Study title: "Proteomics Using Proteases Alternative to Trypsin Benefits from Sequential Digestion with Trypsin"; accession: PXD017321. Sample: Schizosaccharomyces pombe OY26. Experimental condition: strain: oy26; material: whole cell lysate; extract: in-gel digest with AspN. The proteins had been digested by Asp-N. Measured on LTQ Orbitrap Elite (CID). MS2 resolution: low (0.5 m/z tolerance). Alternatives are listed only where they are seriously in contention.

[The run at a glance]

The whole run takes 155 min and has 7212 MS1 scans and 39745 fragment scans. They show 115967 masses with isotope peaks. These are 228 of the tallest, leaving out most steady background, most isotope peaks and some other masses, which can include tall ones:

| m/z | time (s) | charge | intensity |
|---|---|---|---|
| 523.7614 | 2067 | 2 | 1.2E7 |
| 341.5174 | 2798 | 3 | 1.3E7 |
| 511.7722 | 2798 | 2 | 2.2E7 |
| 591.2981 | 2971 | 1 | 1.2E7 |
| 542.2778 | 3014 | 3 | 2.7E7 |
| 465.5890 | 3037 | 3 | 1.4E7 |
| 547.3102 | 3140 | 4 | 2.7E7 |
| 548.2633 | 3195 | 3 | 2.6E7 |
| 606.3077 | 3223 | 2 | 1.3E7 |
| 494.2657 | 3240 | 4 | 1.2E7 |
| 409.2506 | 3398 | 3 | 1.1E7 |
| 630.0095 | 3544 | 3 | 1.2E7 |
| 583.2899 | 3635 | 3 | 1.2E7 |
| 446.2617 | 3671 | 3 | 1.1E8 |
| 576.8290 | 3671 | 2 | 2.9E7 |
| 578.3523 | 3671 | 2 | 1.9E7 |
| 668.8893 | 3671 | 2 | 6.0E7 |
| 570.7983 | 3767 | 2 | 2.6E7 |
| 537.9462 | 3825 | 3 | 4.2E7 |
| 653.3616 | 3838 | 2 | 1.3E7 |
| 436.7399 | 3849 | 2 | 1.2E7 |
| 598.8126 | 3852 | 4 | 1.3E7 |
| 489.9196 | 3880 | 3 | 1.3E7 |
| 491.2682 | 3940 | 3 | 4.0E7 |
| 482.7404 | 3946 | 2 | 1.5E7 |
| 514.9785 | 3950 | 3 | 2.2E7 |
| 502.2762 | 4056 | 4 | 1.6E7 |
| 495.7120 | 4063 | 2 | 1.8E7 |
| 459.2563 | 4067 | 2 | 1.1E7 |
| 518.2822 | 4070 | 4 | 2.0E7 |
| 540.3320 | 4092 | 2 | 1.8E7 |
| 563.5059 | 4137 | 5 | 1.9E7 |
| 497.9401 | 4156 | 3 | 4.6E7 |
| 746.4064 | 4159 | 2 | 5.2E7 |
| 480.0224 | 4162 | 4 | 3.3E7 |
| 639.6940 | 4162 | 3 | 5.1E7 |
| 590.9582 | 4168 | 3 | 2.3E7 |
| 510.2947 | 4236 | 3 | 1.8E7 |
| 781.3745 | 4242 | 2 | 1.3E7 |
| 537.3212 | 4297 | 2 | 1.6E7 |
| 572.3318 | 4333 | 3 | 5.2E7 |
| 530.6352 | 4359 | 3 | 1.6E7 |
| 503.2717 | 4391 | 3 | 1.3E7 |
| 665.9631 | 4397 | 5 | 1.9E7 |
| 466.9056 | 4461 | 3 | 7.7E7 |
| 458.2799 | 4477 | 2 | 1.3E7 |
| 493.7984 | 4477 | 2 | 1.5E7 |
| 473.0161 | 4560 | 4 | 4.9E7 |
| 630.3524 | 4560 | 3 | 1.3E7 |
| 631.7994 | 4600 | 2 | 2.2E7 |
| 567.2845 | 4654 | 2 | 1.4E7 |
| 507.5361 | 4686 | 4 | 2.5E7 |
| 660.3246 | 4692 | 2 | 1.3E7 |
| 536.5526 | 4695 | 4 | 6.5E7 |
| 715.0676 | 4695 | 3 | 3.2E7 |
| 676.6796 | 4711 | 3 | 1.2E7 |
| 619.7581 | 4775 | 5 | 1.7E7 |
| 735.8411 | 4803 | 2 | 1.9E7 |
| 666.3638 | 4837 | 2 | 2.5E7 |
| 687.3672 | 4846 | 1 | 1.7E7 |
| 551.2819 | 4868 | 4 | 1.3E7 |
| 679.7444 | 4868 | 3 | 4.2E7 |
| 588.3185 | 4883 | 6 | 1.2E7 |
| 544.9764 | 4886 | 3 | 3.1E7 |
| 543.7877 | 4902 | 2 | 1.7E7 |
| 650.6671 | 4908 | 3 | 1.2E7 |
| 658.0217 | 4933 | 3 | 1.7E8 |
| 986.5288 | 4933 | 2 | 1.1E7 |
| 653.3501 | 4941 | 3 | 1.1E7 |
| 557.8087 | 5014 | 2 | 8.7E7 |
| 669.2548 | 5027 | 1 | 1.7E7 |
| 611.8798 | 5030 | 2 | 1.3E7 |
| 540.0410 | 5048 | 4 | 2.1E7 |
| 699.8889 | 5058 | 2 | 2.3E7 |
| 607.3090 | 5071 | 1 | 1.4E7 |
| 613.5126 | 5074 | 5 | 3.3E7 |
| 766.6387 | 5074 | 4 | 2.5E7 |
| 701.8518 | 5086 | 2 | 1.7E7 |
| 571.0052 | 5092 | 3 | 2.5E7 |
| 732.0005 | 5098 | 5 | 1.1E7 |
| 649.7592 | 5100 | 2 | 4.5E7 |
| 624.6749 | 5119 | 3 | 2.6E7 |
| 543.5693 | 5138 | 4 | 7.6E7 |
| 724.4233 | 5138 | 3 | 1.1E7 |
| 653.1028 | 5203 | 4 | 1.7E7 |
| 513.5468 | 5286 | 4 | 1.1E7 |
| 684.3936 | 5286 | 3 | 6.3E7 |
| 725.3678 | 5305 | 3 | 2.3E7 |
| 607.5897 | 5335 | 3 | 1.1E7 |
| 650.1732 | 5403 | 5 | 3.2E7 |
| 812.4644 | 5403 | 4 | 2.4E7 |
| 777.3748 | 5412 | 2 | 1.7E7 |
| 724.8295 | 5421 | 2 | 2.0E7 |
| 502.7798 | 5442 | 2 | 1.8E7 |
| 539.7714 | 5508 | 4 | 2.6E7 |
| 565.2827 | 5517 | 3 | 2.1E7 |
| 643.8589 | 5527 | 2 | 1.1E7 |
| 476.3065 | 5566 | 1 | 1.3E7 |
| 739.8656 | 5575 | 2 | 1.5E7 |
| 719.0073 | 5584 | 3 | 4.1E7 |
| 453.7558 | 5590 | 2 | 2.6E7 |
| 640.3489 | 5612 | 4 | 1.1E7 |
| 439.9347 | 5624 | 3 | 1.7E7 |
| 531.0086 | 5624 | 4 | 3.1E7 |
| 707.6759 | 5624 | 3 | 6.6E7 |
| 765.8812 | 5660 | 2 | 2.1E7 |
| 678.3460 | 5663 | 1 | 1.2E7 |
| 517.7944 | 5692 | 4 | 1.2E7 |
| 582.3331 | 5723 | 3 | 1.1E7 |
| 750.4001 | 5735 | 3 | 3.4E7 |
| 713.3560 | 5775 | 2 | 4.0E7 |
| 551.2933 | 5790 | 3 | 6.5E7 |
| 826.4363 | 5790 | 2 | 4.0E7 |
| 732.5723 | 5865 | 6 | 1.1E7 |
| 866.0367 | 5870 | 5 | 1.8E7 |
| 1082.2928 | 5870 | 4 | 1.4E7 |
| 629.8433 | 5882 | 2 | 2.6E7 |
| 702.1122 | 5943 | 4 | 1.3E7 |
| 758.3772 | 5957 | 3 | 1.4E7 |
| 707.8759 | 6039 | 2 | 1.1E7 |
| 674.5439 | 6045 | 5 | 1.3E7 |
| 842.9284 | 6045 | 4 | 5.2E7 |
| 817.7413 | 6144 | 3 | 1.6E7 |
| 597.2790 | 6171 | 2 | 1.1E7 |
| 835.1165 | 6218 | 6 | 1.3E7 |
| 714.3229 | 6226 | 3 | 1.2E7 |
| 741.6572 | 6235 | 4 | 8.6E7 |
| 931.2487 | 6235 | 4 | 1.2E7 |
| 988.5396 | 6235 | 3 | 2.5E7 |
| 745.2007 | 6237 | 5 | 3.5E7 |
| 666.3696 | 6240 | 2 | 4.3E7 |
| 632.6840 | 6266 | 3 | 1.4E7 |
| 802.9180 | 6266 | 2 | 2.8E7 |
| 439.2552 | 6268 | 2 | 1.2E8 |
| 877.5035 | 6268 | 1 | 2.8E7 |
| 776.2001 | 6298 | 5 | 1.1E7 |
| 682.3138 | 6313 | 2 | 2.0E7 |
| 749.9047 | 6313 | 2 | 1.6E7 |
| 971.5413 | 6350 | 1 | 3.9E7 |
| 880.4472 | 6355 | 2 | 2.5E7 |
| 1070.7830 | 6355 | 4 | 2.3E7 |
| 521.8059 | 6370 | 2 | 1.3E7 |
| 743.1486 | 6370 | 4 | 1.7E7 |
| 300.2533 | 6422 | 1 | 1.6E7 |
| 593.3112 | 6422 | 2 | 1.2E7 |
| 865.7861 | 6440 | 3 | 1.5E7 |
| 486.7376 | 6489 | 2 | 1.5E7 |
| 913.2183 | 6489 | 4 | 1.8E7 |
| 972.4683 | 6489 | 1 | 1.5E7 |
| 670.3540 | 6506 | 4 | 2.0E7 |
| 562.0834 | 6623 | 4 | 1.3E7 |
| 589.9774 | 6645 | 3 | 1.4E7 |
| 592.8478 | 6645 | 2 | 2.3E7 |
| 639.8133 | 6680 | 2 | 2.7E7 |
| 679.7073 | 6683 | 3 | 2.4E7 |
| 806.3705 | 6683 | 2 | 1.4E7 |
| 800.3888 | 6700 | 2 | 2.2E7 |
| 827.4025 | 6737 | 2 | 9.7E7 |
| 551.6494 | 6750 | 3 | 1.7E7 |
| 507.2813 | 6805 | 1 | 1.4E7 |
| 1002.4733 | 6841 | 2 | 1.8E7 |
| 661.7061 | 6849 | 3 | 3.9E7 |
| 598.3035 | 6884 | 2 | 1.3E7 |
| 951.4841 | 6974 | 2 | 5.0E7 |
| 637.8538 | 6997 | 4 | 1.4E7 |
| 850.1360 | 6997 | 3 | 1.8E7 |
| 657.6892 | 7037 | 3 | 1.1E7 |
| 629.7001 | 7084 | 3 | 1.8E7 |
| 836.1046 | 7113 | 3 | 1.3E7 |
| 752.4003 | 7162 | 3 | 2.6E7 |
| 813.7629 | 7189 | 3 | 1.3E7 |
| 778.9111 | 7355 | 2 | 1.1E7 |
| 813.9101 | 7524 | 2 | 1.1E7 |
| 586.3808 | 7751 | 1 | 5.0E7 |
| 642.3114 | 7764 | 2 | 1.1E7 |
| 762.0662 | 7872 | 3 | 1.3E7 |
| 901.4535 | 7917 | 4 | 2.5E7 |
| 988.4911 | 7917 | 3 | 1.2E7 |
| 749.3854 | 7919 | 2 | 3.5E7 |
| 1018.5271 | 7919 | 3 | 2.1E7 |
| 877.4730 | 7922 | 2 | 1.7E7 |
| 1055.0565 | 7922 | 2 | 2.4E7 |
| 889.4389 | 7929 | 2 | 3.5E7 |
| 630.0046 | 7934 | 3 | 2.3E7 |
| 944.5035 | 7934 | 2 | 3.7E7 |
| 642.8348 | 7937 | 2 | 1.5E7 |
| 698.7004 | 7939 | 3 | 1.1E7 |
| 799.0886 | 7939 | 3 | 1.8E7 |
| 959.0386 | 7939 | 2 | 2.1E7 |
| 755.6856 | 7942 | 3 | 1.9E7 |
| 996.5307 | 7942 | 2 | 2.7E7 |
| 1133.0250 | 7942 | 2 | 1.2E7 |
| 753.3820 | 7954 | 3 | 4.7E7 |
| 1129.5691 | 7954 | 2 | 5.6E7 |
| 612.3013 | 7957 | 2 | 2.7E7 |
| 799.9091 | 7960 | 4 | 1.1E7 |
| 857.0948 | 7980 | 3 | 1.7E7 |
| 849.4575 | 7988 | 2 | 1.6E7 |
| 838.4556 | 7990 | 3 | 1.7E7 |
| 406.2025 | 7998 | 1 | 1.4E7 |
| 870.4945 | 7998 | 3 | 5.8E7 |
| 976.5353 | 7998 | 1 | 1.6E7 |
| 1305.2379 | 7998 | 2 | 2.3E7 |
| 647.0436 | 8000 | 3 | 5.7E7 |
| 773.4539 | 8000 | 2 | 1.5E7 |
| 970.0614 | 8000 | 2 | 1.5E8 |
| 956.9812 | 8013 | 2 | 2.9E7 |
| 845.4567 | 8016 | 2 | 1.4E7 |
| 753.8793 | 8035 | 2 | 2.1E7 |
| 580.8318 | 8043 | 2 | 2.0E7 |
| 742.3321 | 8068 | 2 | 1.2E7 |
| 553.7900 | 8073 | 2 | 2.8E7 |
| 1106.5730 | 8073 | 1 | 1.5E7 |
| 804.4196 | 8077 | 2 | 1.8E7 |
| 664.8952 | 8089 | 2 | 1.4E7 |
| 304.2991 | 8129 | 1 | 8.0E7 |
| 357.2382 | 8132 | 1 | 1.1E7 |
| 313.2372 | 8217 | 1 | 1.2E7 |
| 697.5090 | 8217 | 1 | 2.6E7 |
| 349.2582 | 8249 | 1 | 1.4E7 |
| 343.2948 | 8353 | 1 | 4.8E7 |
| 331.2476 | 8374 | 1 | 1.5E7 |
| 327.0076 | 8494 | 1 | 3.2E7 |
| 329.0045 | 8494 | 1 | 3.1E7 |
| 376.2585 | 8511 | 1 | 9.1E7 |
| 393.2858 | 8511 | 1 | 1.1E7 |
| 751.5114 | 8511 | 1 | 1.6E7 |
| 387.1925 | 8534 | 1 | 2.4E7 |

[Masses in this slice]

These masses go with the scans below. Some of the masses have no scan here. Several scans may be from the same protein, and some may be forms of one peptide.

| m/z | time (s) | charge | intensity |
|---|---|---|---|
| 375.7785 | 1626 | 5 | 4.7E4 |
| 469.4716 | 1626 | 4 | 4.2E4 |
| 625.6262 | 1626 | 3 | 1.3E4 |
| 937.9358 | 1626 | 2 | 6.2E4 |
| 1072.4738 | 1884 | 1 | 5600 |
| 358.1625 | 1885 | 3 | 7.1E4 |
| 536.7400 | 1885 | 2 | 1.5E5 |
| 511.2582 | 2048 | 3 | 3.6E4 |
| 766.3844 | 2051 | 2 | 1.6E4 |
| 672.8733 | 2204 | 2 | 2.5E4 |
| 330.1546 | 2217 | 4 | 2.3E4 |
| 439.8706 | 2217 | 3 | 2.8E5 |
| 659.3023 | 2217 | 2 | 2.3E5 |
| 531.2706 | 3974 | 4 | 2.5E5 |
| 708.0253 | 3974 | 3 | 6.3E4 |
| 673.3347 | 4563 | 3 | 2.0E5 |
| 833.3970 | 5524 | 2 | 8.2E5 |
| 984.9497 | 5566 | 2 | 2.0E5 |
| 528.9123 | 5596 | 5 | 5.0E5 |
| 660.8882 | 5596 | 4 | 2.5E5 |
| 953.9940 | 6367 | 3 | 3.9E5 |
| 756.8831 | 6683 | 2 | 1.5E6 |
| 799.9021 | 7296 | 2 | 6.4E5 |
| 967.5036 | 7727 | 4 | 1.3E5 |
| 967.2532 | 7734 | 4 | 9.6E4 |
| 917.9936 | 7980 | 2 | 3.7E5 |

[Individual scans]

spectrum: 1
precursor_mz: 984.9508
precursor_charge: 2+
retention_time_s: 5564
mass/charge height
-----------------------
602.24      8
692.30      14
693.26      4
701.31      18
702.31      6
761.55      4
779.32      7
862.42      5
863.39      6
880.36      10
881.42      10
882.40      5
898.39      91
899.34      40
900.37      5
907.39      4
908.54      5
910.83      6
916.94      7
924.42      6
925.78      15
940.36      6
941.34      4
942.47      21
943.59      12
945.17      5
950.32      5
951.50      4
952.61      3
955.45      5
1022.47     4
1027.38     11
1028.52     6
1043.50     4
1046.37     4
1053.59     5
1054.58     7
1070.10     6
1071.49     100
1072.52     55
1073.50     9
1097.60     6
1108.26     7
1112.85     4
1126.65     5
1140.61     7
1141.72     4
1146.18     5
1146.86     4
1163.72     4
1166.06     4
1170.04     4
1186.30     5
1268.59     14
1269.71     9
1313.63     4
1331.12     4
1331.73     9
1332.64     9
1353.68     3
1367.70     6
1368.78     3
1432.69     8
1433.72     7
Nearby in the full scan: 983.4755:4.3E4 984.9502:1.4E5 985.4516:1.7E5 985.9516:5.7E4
Interpreted peaks:
b5	602.24
b6	701.31
b6 iso1	702.31
y8-H2O	880.36
y8	898.39
y8 iso1	899.34
b8-H2O	924.42
b8	942.47
b8 iso1	943.59
y9	1027.38
y9 iso1	1028.52
a9	1043.50
b9-H2O	1053.59
b9-NH3	1054.58
b9	1071.49
b9 iso1	1072.52
y11	1268.59
y11 iso1	1269.71
b11-H2O	1313.63
b11	1331.73
b11 iso1	1332.64
y12	1367.70
y12 iso1	1368.78
b12	1432.69
b12 iso1	1433.72
Rank 1: DDLEEVKLEPYTNTDST
Estimated probability: 0.99
Protein: Zinc-regulated transporter 1 (zrt1, O94639)

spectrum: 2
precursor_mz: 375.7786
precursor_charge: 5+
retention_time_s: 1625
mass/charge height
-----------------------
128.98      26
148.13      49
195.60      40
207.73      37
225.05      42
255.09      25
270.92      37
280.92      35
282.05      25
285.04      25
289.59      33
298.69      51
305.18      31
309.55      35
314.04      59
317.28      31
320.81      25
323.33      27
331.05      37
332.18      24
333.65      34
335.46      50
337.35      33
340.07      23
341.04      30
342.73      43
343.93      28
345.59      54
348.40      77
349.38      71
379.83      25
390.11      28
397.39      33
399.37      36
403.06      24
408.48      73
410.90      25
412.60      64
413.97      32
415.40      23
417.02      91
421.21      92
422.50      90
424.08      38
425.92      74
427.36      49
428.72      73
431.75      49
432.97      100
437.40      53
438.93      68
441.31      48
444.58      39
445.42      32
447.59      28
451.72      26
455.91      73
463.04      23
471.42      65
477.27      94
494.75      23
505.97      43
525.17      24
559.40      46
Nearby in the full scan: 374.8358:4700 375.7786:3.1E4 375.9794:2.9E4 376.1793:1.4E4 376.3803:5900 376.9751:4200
Interpreted peaks:
y1	148.13
a2	225.05
y4(2+)	255.09
y2	285.04
b6(2+)	323.33
b7(2+)	379.83
b3	390.11
b8(2+)	408.48
y10(2+)	559.40
Rank 1: DHHGPTLGAKQHSHSHE
Estimated probability: 0.99
Protein: Zinc-regulated transporter 1 (zrt1, O94639)

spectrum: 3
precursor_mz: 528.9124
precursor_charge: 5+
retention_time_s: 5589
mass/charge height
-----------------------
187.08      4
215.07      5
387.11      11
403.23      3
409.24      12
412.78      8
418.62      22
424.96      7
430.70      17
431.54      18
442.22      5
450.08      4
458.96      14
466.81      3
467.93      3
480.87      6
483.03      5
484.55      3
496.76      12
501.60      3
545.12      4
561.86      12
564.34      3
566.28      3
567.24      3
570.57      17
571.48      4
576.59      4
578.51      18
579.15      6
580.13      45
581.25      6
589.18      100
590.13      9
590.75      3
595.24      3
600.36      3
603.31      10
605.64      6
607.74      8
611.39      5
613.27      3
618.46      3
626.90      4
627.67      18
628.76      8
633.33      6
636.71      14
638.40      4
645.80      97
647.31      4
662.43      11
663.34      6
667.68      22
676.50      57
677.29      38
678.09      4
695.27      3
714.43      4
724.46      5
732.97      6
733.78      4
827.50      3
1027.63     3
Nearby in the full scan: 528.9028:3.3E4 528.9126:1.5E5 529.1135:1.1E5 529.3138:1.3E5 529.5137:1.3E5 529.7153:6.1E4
Interpreted peaks:
b2	215.07
b11(3+)	418.62
y11(3+)	430.70
y7(2+)	431.54
b10(2+)	578.51
y10(2+)	589.18
y5	611.39
b11(2+)	626.90
y11(2+)	645.80
b12-H2O(2+)	667.68
b12(2+)	676.50
b6	714.43
y6	724.46
b13(2+)	732.97
b7	827.50
Rank 1: DVEKLELKSIPVLESVHLHTKLI
Estimated probability: 0.99
Protein: Serine palmitoyltransferase 1 (lcb1, O59682)

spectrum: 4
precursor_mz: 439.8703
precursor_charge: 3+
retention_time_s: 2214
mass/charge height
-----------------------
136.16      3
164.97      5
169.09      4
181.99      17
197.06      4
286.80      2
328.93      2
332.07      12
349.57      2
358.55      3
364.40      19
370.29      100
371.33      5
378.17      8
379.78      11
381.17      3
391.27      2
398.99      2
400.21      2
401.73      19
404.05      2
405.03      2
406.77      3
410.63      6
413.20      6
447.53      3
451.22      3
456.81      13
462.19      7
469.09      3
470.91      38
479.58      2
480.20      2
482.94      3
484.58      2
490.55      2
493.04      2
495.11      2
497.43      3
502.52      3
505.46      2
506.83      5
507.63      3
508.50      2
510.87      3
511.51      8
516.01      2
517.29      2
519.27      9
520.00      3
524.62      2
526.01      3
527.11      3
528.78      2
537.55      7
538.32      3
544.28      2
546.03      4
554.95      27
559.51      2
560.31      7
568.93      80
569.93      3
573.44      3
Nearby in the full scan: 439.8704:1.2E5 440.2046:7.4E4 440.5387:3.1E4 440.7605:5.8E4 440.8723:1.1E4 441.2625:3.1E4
Interpreted peaks:
y1	181.99
y3	378.17
b11(3+)	379.78
b4	381.17
y11(3+)	401.73
b9(2+)	470.91
b10(2+) or b6-H2O	519.27
b11(2+)	568.93
Rank 1: DGAHGVHEHPVY
Estimated probability: 0.99
Protein: Zinc-regulated transporter 1 (zrt1, O94639)

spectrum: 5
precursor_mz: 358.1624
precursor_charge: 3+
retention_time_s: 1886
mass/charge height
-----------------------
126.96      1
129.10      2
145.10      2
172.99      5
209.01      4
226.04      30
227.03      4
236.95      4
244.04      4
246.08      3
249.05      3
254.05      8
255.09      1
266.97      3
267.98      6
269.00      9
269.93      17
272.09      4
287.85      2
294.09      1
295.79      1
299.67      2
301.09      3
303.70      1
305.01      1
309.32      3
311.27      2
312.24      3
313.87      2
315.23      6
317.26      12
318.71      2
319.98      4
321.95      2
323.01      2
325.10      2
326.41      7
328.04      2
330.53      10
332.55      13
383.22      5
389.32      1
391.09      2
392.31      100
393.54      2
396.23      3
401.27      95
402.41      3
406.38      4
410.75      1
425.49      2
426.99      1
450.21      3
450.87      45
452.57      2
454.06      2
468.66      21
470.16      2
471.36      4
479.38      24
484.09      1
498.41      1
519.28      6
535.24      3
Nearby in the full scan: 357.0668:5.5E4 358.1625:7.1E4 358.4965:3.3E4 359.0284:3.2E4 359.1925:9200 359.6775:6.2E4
Interpreted peaks:
b2	172.99
b5(2+)	269.93
b3	272.09
y6-H2O(2+)	392.31
y6(2+) or b4	401.27
y3	406.38
y7(2+)	450.87
y8(2+)	479.38
y4	535.24
Rank 1: DGVEHEC[Carbamidomethyl]VK
Estimated probability: 0.99
Protein: Zinc-regulated transporter 1 (zrt1, O94639)

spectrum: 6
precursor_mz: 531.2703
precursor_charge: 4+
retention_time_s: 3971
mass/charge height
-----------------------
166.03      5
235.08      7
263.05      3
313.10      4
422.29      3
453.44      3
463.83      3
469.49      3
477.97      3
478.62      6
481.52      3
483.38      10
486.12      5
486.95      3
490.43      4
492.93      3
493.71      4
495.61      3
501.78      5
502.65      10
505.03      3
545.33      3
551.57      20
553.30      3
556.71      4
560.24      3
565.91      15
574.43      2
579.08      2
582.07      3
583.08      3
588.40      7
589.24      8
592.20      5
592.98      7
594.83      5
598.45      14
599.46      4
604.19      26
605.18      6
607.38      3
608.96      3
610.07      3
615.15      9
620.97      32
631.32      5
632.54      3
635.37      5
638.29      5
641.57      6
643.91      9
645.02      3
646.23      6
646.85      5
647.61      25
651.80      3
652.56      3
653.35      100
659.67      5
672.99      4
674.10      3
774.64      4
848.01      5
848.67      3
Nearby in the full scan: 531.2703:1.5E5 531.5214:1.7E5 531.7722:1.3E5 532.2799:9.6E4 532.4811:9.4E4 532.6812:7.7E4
Interpreted peaks:
y1	166.03
b2	263.05
y2	313.10
b15(3+)	604.19
y15(3+)	620.97
y5	653.35
Rank 1: DFSKVHEIEKKQNPEFF
Estimated probability: 0.99
Protein: SWI/SNF and RSC complexes subunit ssr1 (ssr1, O13788)

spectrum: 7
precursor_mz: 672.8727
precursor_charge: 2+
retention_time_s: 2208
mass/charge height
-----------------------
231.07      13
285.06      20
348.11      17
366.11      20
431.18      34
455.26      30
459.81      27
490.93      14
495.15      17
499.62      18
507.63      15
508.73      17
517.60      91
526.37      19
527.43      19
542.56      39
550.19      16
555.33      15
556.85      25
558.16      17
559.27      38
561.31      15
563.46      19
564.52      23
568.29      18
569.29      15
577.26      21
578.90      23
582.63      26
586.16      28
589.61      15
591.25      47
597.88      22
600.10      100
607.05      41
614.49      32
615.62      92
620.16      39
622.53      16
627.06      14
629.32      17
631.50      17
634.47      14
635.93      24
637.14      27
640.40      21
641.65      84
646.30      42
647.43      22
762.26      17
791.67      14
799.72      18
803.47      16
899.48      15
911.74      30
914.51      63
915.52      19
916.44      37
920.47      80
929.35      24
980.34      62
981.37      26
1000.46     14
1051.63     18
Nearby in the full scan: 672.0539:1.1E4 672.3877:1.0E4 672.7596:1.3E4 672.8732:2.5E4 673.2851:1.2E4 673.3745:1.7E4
Interpreted peaks:
y3	431.18
y4	559.27
b5-H2O	568.29
y10(2+)	615.62
y5-NH3	629.32
y5	646.30
y5 iso1	647.43
b8	914.51
b8 iso1	915.52
b9	1051.63
Rank 1: DRVSKISKHFQ
Estimated probability: 0.98
Protein: Uncharacterized protein C1604.12 (SPBC1604.12, O94378)

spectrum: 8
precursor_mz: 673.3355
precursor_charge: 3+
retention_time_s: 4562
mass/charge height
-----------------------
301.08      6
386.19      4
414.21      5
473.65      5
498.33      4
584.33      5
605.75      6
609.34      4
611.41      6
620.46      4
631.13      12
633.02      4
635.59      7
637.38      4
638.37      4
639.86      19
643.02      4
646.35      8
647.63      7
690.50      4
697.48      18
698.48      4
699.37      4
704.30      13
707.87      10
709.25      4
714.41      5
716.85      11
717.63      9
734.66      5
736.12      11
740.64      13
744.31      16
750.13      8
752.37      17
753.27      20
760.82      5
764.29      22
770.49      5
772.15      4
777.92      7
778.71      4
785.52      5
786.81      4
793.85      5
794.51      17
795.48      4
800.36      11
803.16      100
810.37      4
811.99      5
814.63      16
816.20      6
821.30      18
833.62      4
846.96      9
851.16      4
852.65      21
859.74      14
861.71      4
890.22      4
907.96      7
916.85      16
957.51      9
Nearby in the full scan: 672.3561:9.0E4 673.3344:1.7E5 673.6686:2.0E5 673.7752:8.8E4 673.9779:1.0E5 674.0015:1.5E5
Interpreted peaks:
b3	301.08
b4	414.21
y12-H2O(2+)	707.87
y12(2+)	716.85
y13(2+)	752.37
y6-H2O	753.27
y14(2+)	803.16
y15(2+)	859.74
y16(2+)	916.85
Rank 1: DANITALPKPEPKMYENS
Estimated probability: 0.98
Protein: Uncharacterized protein C594.02c (SPCC594.02c, O74505)

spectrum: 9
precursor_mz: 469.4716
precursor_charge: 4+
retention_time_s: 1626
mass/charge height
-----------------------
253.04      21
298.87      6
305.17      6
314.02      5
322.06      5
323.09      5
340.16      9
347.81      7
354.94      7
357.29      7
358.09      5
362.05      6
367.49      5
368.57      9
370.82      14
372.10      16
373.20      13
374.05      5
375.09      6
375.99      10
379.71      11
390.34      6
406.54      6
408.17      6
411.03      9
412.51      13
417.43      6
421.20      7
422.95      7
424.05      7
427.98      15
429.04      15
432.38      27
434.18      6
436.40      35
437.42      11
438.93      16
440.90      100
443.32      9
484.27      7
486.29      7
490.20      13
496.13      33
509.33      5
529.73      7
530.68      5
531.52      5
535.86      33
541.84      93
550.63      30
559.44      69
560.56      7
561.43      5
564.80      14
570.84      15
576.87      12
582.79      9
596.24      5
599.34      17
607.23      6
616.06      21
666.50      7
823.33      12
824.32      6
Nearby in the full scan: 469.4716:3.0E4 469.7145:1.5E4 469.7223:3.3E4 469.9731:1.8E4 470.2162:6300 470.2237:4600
Same neutral mass as scan 2, in a different charge state and at about the same time. Shared peaks include that scan's b7(2+), b8(2+) and y10(2+).
Interpreted peaks:
b2	253.04
y3	372.10
b7(2+)	379.71
b8(2+)	408.17
y11(3+)	411.03
y14(3+)	496.13
y4	509.33
y15(3+)	541.84
y10(2+)	559.44
b16(3+)	576.87
y5	596.24
y11(2+)	616.06
y12(2+)	666.50
Rank 1: DHHGPTLGAKQHSHSHE
Estimated probability: 0.99
Protein: Zinc-regulated transporter 1 (zrt1, O94639)

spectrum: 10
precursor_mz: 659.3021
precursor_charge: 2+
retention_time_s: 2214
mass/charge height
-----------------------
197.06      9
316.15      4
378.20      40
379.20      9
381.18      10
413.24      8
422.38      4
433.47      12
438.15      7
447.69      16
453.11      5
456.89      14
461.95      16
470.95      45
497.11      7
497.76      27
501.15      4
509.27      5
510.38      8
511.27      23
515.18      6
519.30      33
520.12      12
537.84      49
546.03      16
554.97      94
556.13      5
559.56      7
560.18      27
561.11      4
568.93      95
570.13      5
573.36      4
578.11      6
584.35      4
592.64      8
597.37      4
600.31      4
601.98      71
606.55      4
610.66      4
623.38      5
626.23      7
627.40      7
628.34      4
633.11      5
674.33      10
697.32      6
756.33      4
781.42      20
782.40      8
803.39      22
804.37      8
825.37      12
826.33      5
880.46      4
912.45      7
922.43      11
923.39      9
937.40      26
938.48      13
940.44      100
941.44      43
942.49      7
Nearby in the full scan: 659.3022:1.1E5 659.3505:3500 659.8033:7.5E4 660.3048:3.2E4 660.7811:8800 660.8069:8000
Same neutral mass as scan 4, at another charge and at about the same time. The peaks in common include scan 4's b4, b9(2+), b11(2+) and y3.
Interpreted peaks:
y3	378.20
y3 iso1	379.20
b4	381.18
b5	438.15
b9(2+)	470.95
a6	509.27
y4	515.18
b6-H2O or b10(2+)	519.30
y9(2+)	537.84
b11(2+)	568.93
y10(2+)	573.36
y11(2+)	601.98
y5-H2O	626.23
b7	674.33
y6	781.42
y6 iso1	782.40
b8	803.39
b8 iso1	804.37
y7	880.46
a9	912.45
b9-H2O	922.43
y8	937.40
y8 iso1	938.48
b9	940.44
b9 iso1	941.44
Rank 1: DGAHGVHEHPVY
Estimated probability: 0.99
Protein: Zinc-regulated transporter 1 (zrt1, O94639)

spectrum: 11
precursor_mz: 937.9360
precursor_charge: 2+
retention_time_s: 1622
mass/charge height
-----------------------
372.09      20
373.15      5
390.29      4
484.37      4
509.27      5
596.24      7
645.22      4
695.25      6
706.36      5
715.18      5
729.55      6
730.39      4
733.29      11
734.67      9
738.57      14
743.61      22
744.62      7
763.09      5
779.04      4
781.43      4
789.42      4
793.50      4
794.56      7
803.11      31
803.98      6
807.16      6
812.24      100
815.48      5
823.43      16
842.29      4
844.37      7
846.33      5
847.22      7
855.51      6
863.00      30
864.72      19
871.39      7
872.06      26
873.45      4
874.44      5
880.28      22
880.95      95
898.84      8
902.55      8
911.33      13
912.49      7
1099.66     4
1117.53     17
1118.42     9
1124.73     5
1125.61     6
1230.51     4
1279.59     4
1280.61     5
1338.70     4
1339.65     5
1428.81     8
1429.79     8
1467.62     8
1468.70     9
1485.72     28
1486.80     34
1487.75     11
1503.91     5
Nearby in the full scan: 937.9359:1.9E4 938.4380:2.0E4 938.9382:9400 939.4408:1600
Interpreted peaks:
y3 or b3-H2O	372.09
b3	390.29
y4	509.27
y5	596.24
b6	645.22
y6	733.29
y14(2+) or b14-H2O(2+)	743.61
y15-H2O(2+)	803.11
y15(2+)	812.24
b8	815.48
y7-NH3	844.37
y16(2+)	880.28
y10	1117.53
y10 iso1	1118.42
b11-NH3	1125.61
y11	1230.51
b12	1279.59
a13	1338.70
y13	1428.81
y13 iso1	1429.79
y14-H2O	1467.62
y14-NH3	1468.70
y14	1485.72
Rank 1: DHHGPTLGAKQHSHSHE
Estimated probability: 0.99
Protein: Zinc-regulated transporter 1 (zrt1, O94639)

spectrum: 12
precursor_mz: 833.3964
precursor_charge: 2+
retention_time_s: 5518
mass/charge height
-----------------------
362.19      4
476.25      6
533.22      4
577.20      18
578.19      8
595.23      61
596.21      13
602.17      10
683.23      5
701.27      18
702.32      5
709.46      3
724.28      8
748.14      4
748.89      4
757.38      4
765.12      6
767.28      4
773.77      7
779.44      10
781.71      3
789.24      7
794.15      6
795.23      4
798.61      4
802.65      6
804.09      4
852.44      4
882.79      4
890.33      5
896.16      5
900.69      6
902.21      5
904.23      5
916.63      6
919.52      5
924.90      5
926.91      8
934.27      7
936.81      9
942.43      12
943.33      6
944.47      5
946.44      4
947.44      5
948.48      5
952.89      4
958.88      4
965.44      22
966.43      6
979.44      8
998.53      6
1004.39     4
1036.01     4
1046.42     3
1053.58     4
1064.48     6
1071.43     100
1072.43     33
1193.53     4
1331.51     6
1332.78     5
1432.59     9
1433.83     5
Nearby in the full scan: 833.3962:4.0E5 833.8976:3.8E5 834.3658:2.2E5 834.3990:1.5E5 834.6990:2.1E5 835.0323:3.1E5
Compared with scan 1, this peptide measures about 303.11 Da lighter. Shared peaks include that scan's b5, b6, b8, b9, b11 and b12. Shifted by that mass: scan 1's y8 to 595.23 (y5 here), y9 to 724.28 (y6 here), y11 to 965.44 (y8 here), y12 to 1064.48 (y9 here).
Interpreted peaks:
y5-H2O	577.20
y5	595.23
y5 iso1	596.21
b5	602.17
b6-H2O	683.23
b6	701.27
b6 iso1	702.32
y6	724.28
b8	942.43
b8 iso1	943.33
y8-H2O	947.44
y8-NH3	948.48
y8	965.44
y8 iso1	966.43
y9-H2O	1046.42
y9	1064.48
b9	1071.43
b9 iso1	1072.43
y10	1193.53
b11	1331.51
b12	1432.59
Rank 1: DDLEEVKLEPYTNT
Estimated probability: 0.99
Protein: Zinc-regulated transporter 1 (zrt1, O94639)

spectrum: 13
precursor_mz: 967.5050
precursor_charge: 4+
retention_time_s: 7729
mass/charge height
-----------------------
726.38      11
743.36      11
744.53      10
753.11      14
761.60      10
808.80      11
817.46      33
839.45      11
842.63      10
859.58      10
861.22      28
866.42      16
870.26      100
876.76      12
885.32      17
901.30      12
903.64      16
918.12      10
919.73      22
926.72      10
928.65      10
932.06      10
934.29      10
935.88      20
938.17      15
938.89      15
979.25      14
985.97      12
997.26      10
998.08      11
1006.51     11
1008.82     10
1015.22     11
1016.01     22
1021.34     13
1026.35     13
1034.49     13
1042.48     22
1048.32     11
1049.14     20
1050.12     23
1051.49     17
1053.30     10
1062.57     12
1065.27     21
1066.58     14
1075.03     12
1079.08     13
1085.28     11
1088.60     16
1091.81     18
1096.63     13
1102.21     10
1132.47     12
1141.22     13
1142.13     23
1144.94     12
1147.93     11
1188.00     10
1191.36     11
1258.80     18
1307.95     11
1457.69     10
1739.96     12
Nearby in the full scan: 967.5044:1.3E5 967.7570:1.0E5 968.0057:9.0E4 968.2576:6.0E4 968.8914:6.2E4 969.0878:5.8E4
Interpreted peaks:
b7-NH3	726.38
b7	743.36
y8	866.42
y16(2+)	870.26
b19(2+)	1015.22
y19(2+)	1049.14
b10	1066.58
y21(2+)	1141.22
y24(2+)	1307.95
y13	1457.69
Rank 1: DSLQGKNPILSVVSFLAKMVPPSSFTQKSSAKEEES selected as M+1
Estimated probability: 0.85
Next best: something unlisted (0.15)
Protein: SWI/SNF and RSC complexes subunit ssr1 (ssr1, O13788)

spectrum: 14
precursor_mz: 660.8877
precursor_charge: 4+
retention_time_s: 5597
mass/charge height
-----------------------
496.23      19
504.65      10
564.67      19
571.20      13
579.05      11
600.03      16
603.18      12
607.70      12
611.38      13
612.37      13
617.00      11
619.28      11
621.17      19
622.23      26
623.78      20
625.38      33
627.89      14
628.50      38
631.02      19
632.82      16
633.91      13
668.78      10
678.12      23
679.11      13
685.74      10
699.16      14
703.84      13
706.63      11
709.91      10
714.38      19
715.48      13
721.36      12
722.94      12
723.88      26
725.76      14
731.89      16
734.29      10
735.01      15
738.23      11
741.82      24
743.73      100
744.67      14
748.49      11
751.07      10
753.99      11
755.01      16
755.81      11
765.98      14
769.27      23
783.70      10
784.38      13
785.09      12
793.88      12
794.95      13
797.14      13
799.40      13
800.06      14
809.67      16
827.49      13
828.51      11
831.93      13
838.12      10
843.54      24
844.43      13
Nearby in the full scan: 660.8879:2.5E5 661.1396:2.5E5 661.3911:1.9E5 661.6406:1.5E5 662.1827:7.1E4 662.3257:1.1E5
Same neutral mass as scan 3, at another charge and at about the same time. The peaks in common include scan 3's b6, b7 and y5.
Interpreted peaks:
y5	611.38
b6	714.38
y13(2+)	743.73
b7	827.49
y15(2+) or y7-H2O	843.54
Rank 1: DVEKLELKSIPVLESVHLHTKLI
Estimated probability: 0.95
Protein: Serine palmitoyltransferase 1 (lcb1, O59682)

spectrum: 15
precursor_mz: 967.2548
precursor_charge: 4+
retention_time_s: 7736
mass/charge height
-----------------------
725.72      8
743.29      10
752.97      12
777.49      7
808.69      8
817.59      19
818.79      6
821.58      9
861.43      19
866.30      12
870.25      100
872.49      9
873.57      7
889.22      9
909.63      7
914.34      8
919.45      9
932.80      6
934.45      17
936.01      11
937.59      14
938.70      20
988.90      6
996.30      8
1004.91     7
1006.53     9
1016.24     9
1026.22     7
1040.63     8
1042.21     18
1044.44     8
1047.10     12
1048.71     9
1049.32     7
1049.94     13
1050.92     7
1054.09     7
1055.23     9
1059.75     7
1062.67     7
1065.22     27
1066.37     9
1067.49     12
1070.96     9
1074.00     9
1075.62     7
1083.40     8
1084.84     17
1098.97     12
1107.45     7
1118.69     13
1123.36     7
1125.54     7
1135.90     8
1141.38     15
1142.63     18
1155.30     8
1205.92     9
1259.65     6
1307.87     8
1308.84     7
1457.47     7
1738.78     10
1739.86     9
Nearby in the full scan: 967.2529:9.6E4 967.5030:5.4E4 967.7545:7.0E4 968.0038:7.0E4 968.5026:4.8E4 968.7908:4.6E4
Interpreted peaks:
b7	743.29
y15(2+)	821.58
y8	866.30
y16(2+)	870.25
y17(2+)	919.45
y26(3+)	934.45
y29(3+)	1042.21
y20-H2O(2+)	1075.62
y20(2+)	1084.84
y21(2+)	1141.38
y24(2+)	1307.87
y16	1738.78
y16 iso1	1739.86
Rank 1: DSLQGKNPILSVVSFLAKMVPPSSFTQKSSAKEEES
Estimated probability: 0.90
Protein: SWI/SNF and RSC complexes subunit ssr1 (ssr1, O13788)

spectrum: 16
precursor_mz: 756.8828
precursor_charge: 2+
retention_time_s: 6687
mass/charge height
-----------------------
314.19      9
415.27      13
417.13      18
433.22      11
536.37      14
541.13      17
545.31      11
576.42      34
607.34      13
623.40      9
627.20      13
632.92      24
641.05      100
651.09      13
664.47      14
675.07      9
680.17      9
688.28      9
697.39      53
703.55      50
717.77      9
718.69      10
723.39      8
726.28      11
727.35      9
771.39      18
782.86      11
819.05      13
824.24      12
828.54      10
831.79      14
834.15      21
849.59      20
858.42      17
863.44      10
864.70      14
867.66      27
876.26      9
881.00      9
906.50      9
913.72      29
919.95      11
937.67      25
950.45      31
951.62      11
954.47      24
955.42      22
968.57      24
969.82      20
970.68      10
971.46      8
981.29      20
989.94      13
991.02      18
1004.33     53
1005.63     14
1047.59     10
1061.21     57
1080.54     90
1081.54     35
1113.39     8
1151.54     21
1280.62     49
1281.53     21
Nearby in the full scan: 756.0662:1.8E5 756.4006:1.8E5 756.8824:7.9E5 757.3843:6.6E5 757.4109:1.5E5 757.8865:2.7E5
Interpreted peaks:
y4-H2O	415.27
b3	417.13
y4	433.22
b4	545.31
b10(2+)	576.42
b11(2+)	641.05
b12(2+)	697.39
b6	771.39
y9	968.57
b9	1080.54
b9 iso1	1081.54
b10	1151.54
b11	1280.62
b11 iso1	1281.53
Rank 1: DDWKPEPLVAELT
Estimated probability: 0.99
Protein: Serine palmitoyltransferase 1 (lcb1, O59682)

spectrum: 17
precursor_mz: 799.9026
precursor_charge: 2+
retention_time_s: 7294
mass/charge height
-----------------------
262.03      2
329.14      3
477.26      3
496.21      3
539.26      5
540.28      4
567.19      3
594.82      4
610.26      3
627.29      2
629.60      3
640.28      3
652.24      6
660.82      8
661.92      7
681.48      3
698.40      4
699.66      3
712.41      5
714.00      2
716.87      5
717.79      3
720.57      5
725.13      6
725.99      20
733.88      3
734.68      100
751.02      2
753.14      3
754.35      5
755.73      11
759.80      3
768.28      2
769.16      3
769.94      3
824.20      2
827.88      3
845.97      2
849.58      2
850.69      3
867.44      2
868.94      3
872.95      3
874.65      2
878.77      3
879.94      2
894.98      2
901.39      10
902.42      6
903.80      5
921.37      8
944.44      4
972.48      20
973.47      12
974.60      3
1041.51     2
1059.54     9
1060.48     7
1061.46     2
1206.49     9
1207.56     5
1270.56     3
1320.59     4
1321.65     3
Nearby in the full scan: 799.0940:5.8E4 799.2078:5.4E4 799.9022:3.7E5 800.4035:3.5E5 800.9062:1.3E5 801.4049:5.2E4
Interpreted peaks:
b3	329.14
b5	539.26
y4	540.28
y5-NH3	610.26
y5	627.29
b6	640.28
y6	698.40
b13(2+)	734.68
b7	754.35
b8	901.39
b8 iso1	902.42
a9	944.44
b9	972.48
b9 iso1	973.47
b10-H2O	1041.51
b10	1059.54
b11	1206.49
b11 iso1	1207.56
y11	1270.56
b12	1320.59
b12 iso1	1321.65
Rank 1: DGRPITNFASFNFL
Estimated probability: 0.99
Protein: Serine palmitoyltransferase 1 (lcb1, O59682)

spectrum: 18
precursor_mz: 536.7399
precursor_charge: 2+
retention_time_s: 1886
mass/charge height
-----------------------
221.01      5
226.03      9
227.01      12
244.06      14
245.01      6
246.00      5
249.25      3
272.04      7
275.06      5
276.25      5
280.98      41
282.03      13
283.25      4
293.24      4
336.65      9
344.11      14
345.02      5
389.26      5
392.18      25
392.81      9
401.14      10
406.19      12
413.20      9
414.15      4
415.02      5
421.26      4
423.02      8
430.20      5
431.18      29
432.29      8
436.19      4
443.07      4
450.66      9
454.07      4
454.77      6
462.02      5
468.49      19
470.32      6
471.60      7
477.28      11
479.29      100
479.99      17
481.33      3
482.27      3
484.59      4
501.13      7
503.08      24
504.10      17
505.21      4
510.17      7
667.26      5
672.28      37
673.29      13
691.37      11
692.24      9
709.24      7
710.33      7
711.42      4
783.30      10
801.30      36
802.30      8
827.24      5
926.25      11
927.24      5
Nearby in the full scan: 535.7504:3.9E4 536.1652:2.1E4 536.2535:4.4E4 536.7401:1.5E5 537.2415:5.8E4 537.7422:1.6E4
Same neutral mass as scan 5, in a different charge state and at about the same time. The peaks in common include scan 5's b3, y3, y7(2+) and y8(2+).
Interpreted peaks:
a3	244.06
b3	272.04
y5(2+)	336.65
y6-H2O(2+)	392.18
b4	401.14
y3	406.19
y7(2+)	450.66
y8(2+)	479.29
a5	510.17
b6	667.26
y5	672.28
y5 iso1	673.29
y6-H2O	783.30
y6	801.30
y6 iso1	802.30
b7	827.24
b8	926.25
b8 iso1	927.24
Rank 1: DGVEHEC[Carbamidomethyl]VK
Estimated probability: 0.99
Protein: Zinc-regulated transporter 1 (zrt1, O94639)

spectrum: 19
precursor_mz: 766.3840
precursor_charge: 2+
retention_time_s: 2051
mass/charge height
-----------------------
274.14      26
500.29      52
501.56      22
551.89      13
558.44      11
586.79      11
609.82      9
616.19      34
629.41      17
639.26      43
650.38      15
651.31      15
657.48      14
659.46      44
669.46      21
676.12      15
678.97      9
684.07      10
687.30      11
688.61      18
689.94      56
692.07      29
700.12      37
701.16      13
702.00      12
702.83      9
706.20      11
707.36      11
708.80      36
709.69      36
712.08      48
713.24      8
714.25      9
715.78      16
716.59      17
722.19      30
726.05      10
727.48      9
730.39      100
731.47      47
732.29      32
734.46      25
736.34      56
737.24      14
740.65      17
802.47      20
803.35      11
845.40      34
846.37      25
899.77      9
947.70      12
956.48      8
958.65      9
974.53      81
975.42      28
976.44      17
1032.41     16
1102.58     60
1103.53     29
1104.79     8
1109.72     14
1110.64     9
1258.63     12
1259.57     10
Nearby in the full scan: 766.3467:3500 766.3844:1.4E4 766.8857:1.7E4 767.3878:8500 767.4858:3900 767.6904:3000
Interpreted peaks:
a3 or y2	274.14
y4	500.29
y9(2+)	551.89
b5	558.44
y10(2+)	616.19
y5	629.41
y11(2+)	659.46
b6-H2O	669.46
b6	687.30
y12(2+)	708.80
y6	730.39
y6 iso1	731.47
b7	802.47
b7 iso1	803.35
y7	845.40
y8-H2O	956.48
y8	974.53
y8 iso1	975.42
b9	1032.41
y9	1102.58
y9 iso1	1103.53
b11	1258.63
b11 iso1	1259.57
Rank 1: DVSKKEDTEPEVR
Estimated probability: 0.99
Protein: SWI/SNF and RSC complexes subunit ssr1 (ssr1, O13788)

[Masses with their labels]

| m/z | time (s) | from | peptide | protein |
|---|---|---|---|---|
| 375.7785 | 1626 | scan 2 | DHHGPTLGAKQHSHSHE | zrt1 |
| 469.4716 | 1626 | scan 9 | DHHGPTLGAKQHSHSHE | zrt1 |
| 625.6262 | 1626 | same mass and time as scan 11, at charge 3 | DHHGPTLGAKQHSHSHE | zrt1 |
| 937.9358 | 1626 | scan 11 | DHHGPTLGAKQHSHSHE | zrt1 |
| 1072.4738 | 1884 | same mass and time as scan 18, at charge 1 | DGVEHEC[Carbamidomethyl]VK | zrt1 |
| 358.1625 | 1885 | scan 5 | DGVEHEC[Carbamidomethyl]VK | zrt1 |
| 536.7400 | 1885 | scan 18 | DGVEHEC[Carbamidomethyl]VK | zrt1 |
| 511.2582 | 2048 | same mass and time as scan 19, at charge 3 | DVSKKEDTEPEVR | ssr1 |
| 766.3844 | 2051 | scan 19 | DVSKKEDTEPEVR | ssr1 |
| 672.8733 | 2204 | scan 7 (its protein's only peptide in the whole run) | DRVSKISKHFQ | SPBC1604.12 (rests on one peptide) |
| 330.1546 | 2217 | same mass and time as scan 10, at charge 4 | DGAHGVHEHPVY | zrt1 |
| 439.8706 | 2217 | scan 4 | DGAHGVHEHPVY | zrt1 |
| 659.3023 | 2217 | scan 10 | DGAHGVHEHPVY | zrt1 |
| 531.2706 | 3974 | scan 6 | DFSKVHEIEKKQNPEFF | ssr1 |
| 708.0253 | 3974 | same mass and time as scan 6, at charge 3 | DFSKVHEIEKKQNPEFF | ssr1 |
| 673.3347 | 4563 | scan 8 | DANITALPKPEPKMYENS | SPCC594.02c |
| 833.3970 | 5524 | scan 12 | DDLEEVKLEPYTNT | zrt1 |
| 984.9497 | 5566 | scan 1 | DDLEEVKLEPYTNTDST | zrt1 |
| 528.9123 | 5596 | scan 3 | DVEKLELKSIPVLESVHLHTKLI | lcb1 |
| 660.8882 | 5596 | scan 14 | DVEKLELKSIPVLESVHLHTKLI | lcb1 |
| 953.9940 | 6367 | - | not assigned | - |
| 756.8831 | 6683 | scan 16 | DDWKPEPLVAELT | lcb1 |
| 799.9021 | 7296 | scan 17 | DGRPITNFASFNFL | lcb1 |
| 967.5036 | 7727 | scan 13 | DSLQGKNPILSVVSFLAKMVPPSSFTQKSSAKEEES selected as M+1 | ssr1 |
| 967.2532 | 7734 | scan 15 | DSLQGKNPILSVVSFLAKMVPPSSFTQKSSAKEEES | ssr1 |
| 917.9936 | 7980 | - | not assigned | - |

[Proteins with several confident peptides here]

- Scans 1, 2, 4, 5, 9, 10, 11, 12 and 18: 5 peptides of Zinc-regulated transporter 1 (zrt1, O94639). These scans cover residues 174-202 and 209-234 of its 408 residues.
- Scans 3, 14, 16 and 17: 3 peptides of Serine palmitoyltransferase 1 (lcb1, O59682). These scans cover residues 89-138 of its 509 residues.
- Scans 6, 13, 15 and 19: 3 peptides of SWI/SNF and RSC complexes subunit ssr1 (ssr1, O13788). These scans cover residues 26-38, 62-78 and 354-389 of its 527 residues.